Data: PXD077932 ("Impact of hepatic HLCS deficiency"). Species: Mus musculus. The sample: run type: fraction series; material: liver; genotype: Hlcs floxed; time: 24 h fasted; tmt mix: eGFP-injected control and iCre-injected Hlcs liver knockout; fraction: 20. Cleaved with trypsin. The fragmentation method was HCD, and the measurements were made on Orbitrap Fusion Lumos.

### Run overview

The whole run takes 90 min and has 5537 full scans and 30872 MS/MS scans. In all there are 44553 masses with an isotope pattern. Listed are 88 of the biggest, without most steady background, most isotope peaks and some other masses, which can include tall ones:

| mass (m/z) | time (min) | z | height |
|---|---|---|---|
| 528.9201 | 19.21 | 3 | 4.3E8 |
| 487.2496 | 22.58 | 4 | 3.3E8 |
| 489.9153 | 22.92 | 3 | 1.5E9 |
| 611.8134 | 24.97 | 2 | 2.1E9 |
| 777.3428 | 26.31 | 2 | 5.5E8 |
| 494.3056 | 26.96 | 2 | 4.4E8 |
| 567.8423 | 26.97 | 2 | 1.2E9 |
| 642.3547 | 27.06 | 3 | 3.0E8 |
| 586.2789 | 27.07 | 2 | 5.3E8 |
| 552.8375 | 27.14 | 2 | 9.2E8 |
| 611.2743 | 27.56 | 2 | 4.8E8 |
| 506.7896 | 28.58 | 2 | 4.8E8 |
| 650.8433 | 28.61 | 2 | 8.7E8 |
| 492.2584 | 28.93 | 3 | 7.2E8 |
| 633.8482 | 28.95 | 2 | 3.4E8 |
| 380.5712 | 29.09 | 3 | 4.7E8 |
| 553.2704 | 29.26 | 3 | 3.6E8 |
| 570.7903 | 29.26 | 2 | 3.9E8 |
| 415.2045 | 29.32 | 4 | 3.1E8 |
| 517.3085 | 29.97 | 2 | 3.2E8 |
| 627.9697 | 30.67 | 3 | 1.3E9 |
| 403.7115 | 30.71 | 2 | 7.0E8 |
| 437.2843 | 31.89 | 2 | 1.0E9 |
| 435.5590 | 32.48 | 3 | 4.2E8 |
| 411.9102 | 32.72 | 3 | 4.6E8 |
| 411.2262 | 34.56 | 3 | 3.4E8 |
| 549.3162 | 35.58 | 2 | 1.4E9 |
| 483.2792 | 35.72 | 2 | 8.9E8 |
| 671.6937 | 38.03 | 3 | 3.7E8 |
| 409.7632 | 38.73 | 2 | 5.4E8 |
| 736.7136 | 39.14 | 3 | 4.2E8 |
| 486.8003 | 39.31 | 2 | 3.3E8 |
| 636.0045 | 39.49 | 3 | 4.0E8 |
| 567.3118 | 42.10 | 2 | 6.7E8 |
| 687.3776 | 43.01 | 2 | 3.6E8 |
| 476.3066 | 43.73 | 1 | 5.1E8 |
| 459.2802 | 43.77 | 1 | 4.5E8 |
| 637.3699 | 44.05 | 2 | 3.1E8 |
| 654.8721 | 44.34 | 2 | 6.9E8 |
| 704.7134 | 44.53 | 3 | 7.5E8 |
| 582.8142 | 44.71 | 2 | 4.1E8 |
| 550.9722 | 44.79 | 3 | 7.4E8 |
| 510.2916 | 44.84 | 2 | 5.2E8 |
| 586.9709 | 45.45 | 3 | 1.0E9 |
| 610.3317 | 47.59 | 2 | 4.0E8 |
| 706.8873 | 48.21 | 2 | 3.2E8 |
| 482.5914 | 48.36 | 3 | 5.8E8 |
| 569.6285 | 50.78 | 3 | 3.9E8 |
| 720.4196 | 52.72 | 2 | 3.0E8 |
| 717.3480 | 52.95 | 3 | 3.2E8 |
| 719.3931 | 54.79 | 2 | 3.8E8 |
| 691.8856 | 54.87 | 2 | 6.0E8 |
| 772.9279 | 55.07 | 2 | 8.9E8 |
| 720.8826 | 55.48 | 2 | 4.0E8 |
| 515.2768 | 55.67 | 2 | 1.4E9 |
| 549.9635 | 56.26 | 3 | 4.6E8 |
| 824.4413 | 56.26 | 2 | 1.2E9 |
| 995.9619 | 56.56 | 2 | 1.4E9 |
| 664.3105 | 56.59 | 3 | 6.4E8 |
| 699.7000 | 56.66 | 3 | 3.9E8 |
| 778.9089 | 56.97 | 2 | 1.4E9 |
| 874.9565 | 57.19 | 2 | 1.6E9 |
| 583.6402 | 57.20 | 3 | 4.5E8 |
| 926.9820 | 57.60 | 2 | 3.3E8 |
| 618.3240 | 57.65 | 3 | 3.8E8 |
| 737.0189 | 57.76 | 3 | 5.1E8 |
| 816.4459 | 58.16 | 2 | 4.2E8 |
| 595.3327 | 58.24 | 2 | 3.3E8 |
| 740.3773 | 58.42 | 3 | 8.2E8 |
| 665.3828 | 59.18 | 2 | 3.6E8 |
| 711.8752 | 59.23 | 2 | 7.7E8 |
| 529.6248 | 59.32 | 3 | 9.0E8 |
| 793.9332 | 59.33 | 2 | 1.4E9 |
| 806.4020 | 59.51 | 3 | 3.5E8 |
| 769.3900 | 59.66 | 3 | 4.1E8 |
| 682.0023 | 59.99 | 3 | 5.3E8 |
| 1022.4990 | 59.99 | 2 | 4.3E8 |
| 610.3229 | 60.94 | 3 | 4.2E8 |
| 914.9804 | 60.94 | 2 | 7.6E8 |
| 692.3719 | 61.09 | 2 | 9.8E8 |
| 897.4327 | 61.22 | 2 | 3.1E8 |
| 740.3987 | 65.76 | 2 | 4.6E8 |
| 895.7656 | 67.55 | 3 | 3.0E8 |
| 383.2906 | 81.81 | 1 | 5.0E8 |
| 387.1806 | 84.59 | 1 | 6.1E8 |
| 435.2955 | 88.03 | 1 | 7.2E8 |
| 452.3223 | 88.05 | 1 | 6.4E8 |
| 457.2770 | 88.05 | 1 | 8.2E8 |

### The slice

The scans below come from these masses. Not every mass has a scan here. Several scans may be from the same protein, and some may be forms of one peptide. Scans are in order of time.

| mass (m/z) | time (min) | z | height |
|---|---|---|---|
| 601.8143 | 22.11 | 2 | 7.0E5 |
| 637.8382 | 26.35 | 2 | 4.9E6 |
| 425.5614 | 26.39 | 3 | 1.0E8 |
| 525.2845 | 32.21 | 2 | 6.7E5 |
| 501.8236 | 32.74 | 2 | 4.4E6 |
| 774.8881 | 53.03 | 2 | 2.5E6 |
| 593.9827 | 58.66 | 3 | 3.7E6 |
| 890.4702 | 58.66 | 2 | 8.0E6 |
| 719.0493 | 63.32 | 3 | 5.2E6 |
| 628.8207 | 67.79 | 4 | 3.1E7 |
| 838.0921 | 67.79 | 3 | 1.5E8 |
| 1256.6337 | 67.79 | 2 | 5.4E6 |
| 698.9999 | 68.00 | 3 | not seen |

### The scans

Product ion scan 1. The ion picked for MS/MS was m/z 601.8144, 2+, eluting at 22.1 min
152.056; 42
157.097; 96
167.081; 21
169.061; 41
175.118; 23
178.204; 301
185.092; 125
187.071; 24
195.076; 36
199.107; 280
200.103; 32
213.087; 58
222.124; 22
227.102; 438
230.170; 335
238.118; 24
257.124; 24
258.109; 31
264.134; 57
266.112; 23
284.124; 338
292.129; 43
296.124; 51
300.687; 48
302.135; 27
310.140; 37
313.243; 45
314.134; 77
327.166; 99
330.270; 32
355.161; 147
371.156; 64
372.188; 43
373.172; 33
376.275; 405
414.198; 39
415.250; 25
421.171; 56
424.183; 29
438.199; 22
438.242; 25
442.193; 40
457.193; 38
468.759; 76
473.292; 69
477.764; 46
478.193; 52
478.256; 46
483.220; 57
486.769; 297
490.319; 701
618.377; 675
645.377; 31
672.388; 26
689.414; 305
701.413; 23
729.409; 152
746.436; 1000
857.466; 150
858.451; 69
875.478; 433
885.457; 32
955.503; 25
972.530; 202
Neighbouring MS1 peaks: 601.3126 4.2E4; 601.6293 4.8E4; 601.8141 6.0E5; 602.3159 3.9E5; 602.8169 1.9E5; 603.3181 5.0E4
Annotation:
y1: 376.275
y2: 490.319
y3: 618.377
y4: 689.414
y5: 746.436
y6: 875.478
y6++: 438.242
y7: 972.530
y7++: 486.769
b4: 457.193
y2-NH3: 473.292
y4-NH3: 672.388
y5-NH3: 729.409
y6-H2O: 857.466
y6-NH3: 858.451
y7-NH3: 955.503
y7-H2O++: 477.764
y7-NH3++: 478.256
b2-H2O: 213.087
b3-H2O: 310.140
internal SP-CO: 157.097
internal SP-H2O: 167.081
internal EG-H2O: 169.061
internal SP: 185.092
internal EG: 187.071
internal PE-CO: 199.107
internal AQ: 200.103
internal PE: 227.102
internal GAQ: 257.124
internal EGA: 258.109
internal PEG-H2O: 266.112
internal PEG: 284.124
internal SPE-H2O: 296.124
internal SPE: 314.134
internal PEGA: 355.161
internal SPEG: 371.156
internal PEGAQ: 483.220
cleaved tag: 230.170
Rank 1: [Acetyl]-TSPEGAQNK[TMT6plex], confident

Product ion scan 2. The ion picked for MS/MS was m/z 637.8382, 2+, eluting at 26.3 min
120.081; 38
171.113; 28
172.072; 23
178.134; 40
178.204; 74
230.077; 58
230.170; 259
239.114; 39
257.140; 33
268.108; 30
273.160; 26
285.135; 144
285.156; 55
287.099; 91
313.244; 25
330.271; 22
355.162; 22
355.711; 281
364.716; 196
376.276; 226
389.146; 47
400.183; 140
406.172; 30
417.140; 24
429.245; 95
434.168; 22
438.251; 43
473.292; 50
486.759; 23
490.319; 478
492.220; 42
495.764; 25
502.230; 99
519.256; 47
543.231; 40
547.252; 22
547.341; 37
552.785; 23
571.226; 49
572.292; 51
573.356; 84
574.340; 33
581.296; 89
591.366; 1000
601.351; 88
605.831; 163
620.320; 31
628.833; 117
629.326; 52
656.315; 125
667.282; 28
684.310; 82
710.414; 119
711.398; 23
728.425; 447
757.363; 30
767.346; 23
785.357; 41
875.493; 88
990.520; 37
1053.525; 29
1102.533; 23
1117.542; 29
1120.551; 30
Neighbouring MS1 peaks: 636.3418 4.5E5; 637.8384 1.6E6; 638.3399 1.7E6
Annotation:
y1: 376.276
y2: 490.319
y3: 591.366
y4: 728.425
y4++: 364.716
y5: 875.493
y5++: 438.251
y6: 990.520
y6++: 495.764
y7++: 552.785
y8++: 581.296
b2: 171.113
b3: 285.156
b4: 400.183
b5: 547.252
b6: 684.310
b7: 785.357
y2-NH3: 473.292
y3-H2O: 573.356
y3-NH3: 574.340
y4-H2O: 710.414
y4-NH3: 711.398
y4-H2O++: 355.711
y5-H2O++: 429.245
y6-H2O++: 486.759
y8-H2O++: 572.292
b6-NH3: 667.282
b7-H2O: 767.346
a5: 519.256
a6: 656.315
a7: 757.363
parent-H2O++: 628.833
parent-NH3++: 629.326
internal GN: 172.072
internal ND: 230.077
internal HT: 239.114
internal FH-CO: 257.140
internal FH: 285.135
internal GND: 287.099
internal GNDF: 434.168
immonium F: 120.081
cleaved tag: 230.170
Rank 1: LGNDFHTNK[TMT6plex], confident

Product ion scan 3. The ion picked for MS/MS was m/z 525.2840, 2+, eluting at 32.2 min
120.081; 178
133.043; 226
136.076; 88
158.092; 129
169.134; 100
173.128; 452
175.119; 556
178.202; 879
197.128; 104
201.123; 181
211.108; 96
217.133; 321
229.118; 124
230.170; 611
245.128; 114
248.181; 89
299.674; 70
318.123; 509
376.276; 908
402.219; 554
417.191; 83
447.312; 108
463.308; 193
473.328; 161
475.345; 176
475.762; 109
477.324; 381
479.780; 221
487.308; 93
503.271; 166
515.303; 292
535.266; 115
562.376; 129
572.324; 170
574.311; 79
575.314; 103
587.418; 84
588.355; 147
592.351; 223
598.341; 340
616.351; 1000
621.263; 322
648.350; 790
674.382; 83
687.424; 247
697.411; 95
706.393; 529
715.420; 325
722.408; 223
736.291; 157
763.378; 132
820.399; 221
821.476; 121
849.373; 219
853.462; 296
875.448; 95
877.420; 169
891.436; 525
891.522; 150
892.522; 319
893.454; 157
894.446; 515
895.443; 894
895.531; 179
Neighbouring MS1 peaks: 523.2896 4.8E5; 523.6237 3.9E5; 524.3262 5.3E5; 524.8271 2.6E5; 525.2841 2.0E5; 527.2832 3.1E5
Annotation:
y1: 175.119
y4: 535.266
y5: 648.350
y6: 763.378
b2: 402.219
b3: 515.303
b4: 616.351
b5: 715.420
b6: 875.448
y1-NH3: 158.092
y2-NH3: 318.123
y3-NH3: 417.191
b4-H2O: 598.341
b5-H2O: 697.411
a3: 487.308
a4: 588.355
a5: 687.424
immonium C(cam): 133.043
cleaved tag: 230.170
Rank 1: [TMT6plex]-GDLTVC[Carbamidomethyl]R, probable

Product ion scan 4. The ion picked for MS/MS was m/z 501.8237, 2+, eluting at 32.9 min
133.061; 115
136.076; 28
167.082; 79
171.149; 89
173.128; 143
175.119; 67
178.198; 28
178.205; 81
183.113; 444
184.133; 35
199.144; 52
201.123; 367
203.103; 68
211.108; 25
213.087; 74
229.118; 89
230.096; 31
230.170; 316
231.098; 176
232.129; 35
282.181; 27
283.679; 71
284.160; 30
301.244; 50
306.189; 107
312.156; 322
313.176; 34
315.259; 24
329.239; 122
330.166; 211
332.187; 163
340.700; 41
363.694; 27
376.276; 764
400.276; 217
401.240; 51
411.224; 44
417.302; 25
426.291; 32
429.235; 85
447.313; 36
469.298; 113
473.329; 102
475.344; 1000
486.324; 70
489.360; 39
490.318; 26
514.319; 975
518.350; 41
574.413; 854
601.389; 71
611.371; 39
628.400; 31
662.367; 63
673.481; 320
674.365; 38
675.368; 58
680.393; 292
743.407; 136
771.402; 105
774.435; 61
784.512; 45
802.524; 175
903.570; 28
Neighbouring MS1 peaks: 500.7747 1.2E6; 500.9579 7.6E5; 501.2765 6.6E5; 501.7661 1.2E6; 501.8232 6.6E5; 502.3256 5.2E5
Annotation:
y1: 376.276
y2: 475.344
y3: 574.413
y4: 673.481
y5: 802.524
y6: 903.570
b2: 201.123
b3: 330.166
b4: 429.235
y5-H2O: 784.512
b2-H2O: 183.113
b3-H2O: 312.156
b4-H2O: 411.224
a2: 173.128
a4: 401.240
internal VV-CO: 171.149
internal VV: 199.144
internal TE-CO: 203.103
internal EV-H2O: 211.108
internal TE-H2O: 213.087
internal EV: 229.118
internal TE: 231.098
cleaved tag: 230.170
Rank 1: VTEVVVK[TMT6plex], confident

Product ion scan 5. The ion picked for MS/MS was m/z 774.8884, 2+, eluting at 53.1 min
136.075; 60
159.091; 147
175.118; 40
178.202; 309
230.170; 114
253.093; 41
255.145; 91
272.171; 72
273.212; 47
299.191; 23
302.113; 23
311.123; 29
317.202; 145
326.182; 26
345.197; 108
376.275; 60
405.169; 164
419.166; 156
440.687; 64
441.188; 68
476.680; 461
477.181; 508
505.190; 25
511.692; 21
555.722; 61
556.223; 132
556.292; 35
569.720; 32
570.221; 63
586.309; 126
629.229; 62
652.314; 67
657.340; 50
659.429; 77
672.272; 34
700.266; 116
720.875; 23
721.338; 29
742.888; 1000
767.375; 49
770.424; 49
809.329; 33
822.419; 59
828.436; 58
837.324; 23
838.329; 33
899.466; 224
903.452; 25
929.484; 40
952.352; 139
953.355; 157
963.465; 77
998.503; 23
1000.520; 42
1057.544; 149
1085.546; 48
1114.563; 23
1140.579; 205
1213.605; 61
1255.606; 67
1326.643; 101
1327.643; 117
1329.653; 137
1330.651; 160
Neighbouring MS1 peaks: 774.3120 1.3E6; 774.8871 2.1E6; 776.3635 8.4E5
Annotation:
y1: 175.118
y2: 272.171
y4: 586.309
y6: 828.436
y7: 929.484
y8: 1000.520
y9: 1057.544
b1: 345.197
b5: 721.338
b7: 963.465
y2-NH3: 255.145
y10-CH4SO: 1140.579
b4-CH4SO: 556.292
b5-CH4SO: 657.340
b6-CH4SO: 770.424
b7-CH4SO: 899.466
b8-CH4SO: 1085.546
b9-CH4SO: 1213.605
a1: 317.202
parent-CH4SO++: 742.888
immonium W: 159.091
cleaved tag: 230.170
Rank 1: [TMT6plex]-DM[Oxidation]GATLEWQPR, confident

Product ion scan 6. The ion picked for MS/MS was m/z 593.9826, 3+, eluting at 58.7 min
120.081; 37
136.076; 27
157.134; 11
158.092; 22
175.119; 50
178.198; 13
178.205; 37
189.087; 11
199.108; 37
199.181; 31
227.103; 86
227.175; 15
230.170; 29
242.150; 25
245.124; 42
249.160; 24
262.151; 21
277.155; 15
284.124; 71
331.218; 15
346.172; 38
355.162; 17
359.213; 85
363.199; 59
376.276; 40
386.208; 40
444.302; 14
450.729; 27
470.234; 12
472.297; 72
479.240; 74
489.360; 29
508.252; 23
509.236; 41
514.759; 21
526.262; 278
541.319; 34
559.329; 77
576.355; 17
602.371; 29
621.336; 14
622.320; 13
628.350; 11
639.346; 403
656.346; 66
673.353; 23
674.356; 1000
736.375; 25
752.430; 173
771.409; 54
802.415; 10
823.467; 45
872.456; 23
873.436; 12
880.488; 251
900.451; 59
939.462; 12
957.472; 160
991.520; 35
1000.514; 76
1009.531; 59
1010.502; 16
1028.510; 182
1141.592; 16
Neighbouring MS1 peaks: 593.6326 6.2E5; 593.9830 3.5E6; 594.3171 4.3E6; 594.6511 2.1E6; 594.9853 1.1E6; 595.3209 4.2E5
Annotation:
y1: 175.119
y2: 262.151
y3: 363.199
y4: 526.262
y5: 639.346
y6: 752.430
y7: 823.467
y8: 880.488
y9: 1009.531
b1: 359.213
b2: 472.297
b3: 559.329
b4: 674.356
b5: 771.409
b6: 900.451
b7: 957.472
b8: 1028.510
b9: 1141.592
y1-NH3: 158.092
y2-NH3: 245.124
y3-NH3: 346.172
y4-H2O: 508.252
y4-NH3: 509.236
y5-H2O: 621.336
y5-NH3: 622.320
y9-H2O: 991.520
b3-H2O: 541.319
b4-H2O: 656.346
b7-H2O: 939.462
b8-H2O: 1010.502
a1: 331.218
a2: 444.302
a6: 872.456
a8: 1000.514
internal TS: 189.087
internal PE-CO: 199.108
internal II-CO: 199.181
internal PE: 227.103
internal II: 227.175
internal GAI: 242.150
internal IY-CO: 249.160
internal IY: 277.155
internal PEG: 284.124
internal PEGA: 355.162
immonium Y: 136.076
cleaved tag: 230.170
Rank 1: [TMT6plex]-ELSDPEGAIIYTSR, confident

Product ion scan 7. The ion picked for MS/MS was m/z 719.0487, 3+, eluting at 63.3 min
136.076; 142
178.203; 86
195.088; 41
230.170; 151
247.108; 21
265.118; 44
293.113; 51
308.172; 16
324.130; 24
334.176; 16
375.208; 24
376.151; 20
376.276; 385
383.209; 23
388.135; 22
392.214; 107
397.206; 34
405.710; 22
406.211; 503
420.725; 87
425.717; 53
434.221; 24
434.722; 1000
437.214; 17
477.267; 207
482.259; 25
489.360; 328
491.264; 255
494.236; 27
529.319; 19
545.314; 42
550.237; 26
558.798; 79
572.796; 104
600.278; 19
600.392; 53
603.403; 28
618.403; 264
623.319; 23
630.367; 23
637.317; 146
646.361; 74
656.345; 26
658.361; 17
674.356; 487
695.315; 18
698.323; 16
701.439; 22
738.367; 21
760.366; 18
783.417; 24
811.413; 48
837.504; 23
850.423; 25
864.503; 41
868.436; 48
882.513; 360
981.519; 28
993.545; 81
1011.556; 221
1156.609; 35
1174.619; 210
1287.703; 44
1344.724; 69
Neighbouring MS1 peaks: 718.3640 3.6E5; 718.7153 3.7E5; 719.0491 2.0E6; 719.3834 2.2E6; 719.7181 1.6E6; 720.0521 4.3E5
Annotation: nothing assigned
Rank 1: no reliable match

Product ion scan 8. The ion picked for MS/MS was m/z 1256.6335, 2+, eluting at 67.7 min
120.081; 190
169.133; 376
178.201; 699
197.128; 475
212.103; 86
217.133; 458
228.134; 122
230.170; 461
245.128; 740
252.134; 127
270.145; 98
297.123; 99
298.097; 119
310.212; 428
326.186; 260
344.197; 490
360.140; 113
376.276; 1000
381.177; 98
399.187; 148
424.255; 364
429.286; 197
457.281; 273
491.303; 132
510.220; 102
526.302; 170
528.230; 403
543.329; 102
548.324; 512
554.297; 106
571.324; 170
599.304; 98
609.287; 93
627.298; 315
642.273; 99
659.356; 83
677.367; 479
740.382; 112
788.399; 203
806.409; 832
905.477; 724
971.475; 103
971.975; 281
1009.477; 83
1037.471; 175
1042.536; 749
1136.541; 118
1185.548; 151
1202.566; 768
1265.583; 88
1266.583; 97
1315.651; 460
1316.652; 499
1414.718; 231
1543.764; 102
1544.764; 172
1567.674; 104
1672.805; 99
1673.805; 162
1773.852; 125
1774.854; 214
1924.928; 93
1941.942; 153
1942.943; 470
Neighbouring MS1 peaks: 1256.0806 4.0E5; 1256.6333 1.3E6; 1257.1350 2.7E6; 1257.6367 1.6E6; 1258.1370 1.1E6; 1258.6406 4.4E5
Annotation:
y1: 376.276
y2: 491.303
y3: 548.324
y4: 677.367
y5: 806.409
y6: 905.477
y7: 1042.536
y8: 1202.566
y9: 1315.651
y10: 1414.718
y11: 1543.764
y12: 1672.805
y13: 1773.852
y15: 1941.942
y15++: 971.475
b2: 245.128
b3: 344.197
b4: 457.281
b5: 571.324
y4-H2O: 659.356
y5-H2O: 788.399
y8-NH3: 1185.548
y15-NH3: 1924.928
b3-H2O: 326.186
b5-NH3: 554.297
a2: 217.133
a4: 429.286
a5: 543.329
internal PV-CO: 169.133
internal PV: 197.128
internal NP: 212.103
internal LN: 228.134
internal PAT-H2O: 252.134
internal PAT: 270.145
internal C[Carbamidomethyl]H: 298.097
internal PVL: 310.212
internal TEE: 360.140
internal PATE: 399.187
internal PVLN: 424.255
internal PATEE: 528.230
internal PATEEV: 627.298
immonium F: 120.081
cleaved tag: 230.170
y9 13C: 1316.652
y11 13C: 1544.764
y12 13C: 1673.805
y13 13C: 1774.854
Rank 1: FPVLNPATEEVIC[Carbamidomethyl]HVEEGDK[TMT6plex], confident

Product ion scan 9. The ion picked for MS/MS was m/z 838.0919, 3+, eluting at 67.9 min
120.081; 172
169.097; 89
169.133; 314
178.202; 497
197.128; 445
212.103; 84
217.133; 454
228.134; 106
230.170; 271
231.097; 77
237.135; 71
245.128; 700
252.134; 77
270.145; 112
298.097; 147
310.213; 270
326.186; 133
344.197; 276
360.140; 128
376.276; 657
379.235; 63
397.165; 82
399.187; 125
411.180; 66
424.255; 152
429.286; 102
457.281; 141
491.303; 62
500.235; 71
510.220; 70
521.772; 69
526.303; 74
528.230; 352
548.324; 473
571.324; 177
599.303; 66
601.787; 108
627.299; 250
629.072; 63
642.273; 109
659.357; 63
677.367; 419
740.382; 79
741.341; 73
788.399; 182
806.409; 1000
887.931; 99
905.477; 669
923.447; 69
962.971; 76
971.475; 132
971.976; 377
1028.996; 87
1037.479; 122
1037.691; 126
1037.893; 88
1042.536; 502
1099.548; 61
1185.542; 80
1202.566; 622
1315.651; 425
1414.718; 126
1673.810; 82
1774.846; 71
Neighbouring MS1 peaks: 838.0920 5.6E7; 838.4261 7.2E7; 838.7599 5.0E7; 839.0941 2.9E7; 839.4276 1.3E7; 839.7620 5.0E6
The same neutral mass as scan 8, in a different charge state and at about the same time. The peaks in common include scan 8's y4, y5, y6, y7, y8, y9, y10 and y15++.
Annotation:
y1: 376.276
y2: 491.303
y3: 548.324
y4: 677.367
y5: 806.409
y6: 905.477
y7: 1042.536
y7++: 521.772
y8: 1202.566
y8++: 601.787
y9: 1315.651
y10: 1414.718
y15++: 971.475
b2: 245.128
b3: 344.197
b4: 457.281
b5: 571.324
y4-H2O: 659.357
y5-H2O: 788.399
y8-NH3: 1185.542
b3-H2O: 326.186
a2: 217.133
a4: 429.286
internal PA: 169.097
internal PV-CO: 169.133
internal PV: 197.128
internal NP: 212.103
internal LN: 228.134
internal TE: 231.097
internal HV: 237.135
internal PAT-H2O: 252.134
internal PAT: 270.145
internal C[Carbamidomethyl]H: 298.097
internal PVL: 310.213
internal TEE: 360.140
internal C[Carbamidomethyl]HV: 397.165
internal PATE: 399.187
internal IC[Carbamidomethyl]H: 411.180
internal PVLN: 424.255
internal PATEE: 528.230
internal PATEEV: 627.299
immonium F: 120.081
cleaved tag: 230.170
Rank 1: FPVLNPATEEVIC[Carbamidomethyl]HVEEGDK[TMT6plex], confident

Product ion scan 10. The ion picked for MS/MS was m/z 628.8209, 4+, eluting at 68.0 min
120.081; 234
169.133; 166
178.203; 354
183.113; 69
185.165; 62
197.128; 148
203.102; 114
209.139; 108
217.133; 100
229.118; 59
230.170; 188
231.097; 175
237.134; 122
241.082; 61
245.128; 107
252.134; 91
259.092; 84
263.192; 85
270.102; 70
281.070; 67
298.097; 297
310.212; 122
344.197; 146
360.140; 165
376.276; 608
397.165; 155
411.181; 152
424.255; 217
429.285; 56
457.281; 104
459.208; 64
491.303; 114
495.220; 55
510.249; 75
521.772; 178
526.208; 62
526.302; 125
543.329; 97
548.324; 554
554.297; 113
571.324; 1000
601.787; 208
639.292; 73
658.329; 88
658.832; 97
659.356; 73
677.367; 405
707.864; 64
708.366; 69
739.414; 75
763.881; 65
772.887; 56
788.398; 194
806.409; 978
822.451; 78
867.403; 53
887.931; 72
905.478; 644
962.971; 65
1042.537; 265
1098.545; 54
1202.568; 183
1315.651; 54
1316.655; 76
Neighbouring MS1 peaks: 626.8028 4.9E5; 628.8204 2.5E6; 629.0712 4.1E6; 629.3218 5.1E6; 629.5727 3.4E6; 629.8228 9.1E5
Same neutral mass as scan 9, at another charge and at about the same time. Recurring here: scan 9's y4, y5, y6, y7, y7++, y8, y8++ and y9.
Annotation:
y1: 376.276
y2: 491.303
y3: 548.324
y4: 677.367
y5: 806.409
y6: 905.478
y7: 1042.537
y7++: 521.772
y8: 1202.568
y8++: 601.787
y9: 1315.651
y9++: 658.329
y10++: 707.864
b2: 245.128
b3: 344.197
b4: 457.281
b5: 571.324
b7: 739.414
b10: 1098.545
y4-H2O: 659.356
y5-H2O: 788.398
y15-NH3++: 962.971
b5-NH3: 554.297
b8-H2O: 822.451
a2: 217.133
a4: 429.285
a5: 543.329
internal PV-CO: 169.133
internal PV: 197.128
internal TE-CO: 203.102
internal HV-CO: 209.139
internal EV: 229.118
internal TE: 231.097
internal HV: 237.134
internal EE-H2O: 241.082
internal EE: 259.092
internal C[Carbamidomethyl]H-CO: 270.102
internal C[Carbamidomethyl]H: 298.097
internal PVL: 310.212
internal TEE: 360.140
internal C[Carbamidomethyl]HV: 397.165
internal IC[Carbamidomethyl]H: 411.181
internal PVLN: 424.255
internal TEEV: 459.208
internal HVEE: 495.220
internal VIC[Carbamidomethyl]H: 510.249
internal C[Carbamidomethyl]HVE: 526.208
immonium F: 120.081
cleaved tag: 230.170
y9++ 13C: 658.832
y10++ 13C: 708.366
y9 13C: 1316.655
Rank 1: FPVLNPATEEVIC[Carbamidomethyl]HVEEGDK[TMT6plex], confident

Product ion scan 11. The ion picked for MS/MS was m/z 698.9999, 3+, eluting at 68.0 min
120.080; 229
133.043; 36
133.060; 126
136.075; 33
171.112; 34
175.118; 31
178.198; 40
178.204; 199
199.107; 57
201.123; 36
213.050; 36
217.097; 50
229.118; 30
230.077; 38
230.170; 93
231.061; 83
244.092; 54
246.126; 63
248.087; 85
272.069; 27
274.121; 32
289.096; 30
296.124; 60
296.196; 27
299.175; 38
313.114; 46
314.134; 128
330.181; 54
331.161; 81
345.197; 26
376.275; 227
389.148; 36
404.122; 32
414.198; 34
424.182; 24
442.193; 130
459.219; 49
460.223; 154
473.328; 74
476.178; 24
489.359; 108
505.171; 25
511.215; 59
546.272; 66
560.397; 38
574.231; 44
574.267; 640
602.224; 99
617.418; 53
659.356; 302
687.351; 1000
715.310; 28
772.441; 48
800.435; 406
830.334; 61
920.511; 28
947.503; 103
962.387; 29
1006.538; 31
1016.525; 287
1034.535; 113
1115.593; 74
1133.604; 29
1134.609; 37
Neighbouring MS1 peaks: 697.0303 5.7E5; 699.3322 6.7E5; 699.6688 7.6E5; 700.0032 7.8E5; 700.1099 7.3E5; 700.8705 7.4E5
Annotation:
y1: 133.060
y2: 248.087
y8: 962.387
b1: 345.197
b2: 460.223
b3: 574.267
b4: 687.351
b5: 800.435
b6: 947.503
b7: 1034.535
b8: 1133.604
y2-H2O: 230.077
y2-NH3: 231.061
b7-H2O: 1016.525
b8-H2O: 1115.593
a3: 546.272
a4: 659.356
a5: 772.441
a7: 1006.538
internal PT-CO: 171.112
internal PT: 199.107
internal ID-CO: 201.123
internal ID: 229.118
internal DQ: 244.092
internal C[Carbamidomethyl]I-CO: 246.126
internal C[Carbamidomethyl]I: 274.121
internal QC[Carbamidomethyl]: 289.096
internal PTD-H2O: 296.124
internal PTD: 314.134
internal C[Carbamidomethyl]ID: 389.148
internal DQC[Carbamidomethyl]: 404.122
internal PTDQ: 442.193
internal TDQC[Carbamidomethyl]: 505.171
internal PTDQC[Carbamidomethyl]: 602.224
internal PTDQC[Carbamidomethyl]I: 715.310
immonium F: 120.080
immonium C(cam): 133.043
cleaved tag: 230.170
b8 13C: 1134.609
Rank 1: [TMT6plex]-DDNIIFSVPTDQC[Carbamidomethyl]IDN, confident

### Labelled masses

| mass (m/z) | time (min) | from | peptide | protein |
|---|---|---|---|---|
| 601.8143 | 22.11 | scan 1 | [Acetyl]-TSPEGAQNK[TMT6plex] | Lrrfip1 |
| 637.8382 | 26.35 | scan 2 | LGNDFHTNK[TMT6plex] | Rps17 |
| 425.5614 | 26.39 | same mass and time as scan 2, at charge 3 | LGNDFHTNK[TMT6plex] | Rps17 |
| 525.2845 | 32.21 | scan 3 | [TMT6plex]-GDLTVC[Carbamidomethyl]R | Ifnar2 |
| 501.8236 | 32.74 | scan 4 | VTEVVVK[TMT6plex] | Clu |
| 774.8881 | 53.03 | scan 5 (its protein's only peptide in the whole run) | [TMT6plex]-DM[Oxidation]GATLEWQPR | Eng (rests on one peptide) |
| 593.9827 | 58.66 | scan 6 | [TMT6plex]-ELSDPEGAIIYTSR | Pfas |
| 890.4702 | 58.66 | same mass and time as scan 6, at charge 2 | [TMT6plex]-ELSDPEGAIIYTSR | Pfas |
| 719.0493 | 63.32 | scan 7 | unknown | - |
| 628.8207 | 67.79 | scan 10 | FPVLNPATEEVIC[Carbamidomethyl]HVEEGDK[TMT6plex] | Aldh1a1 (or a close relative) |
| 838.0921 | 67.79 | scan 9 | FPVLNPATEEVIC[Carbamidomethyl]HVEEGDK[TMT6plex] | Aldh1a1 (or a close relative) |
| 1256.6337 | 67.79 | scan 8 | FPVLNPATEEVIC[Carbamidomethyl]HVEEGDK[TMT6plex] | Aldh1a1 (or a close relative) |
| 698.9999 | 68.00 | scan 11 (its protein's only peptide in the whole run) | [TMT6plex]-DDNIIFSVPTDQC[Carbamidomethyl]IDN | Lcn2 (rests on one peptide) |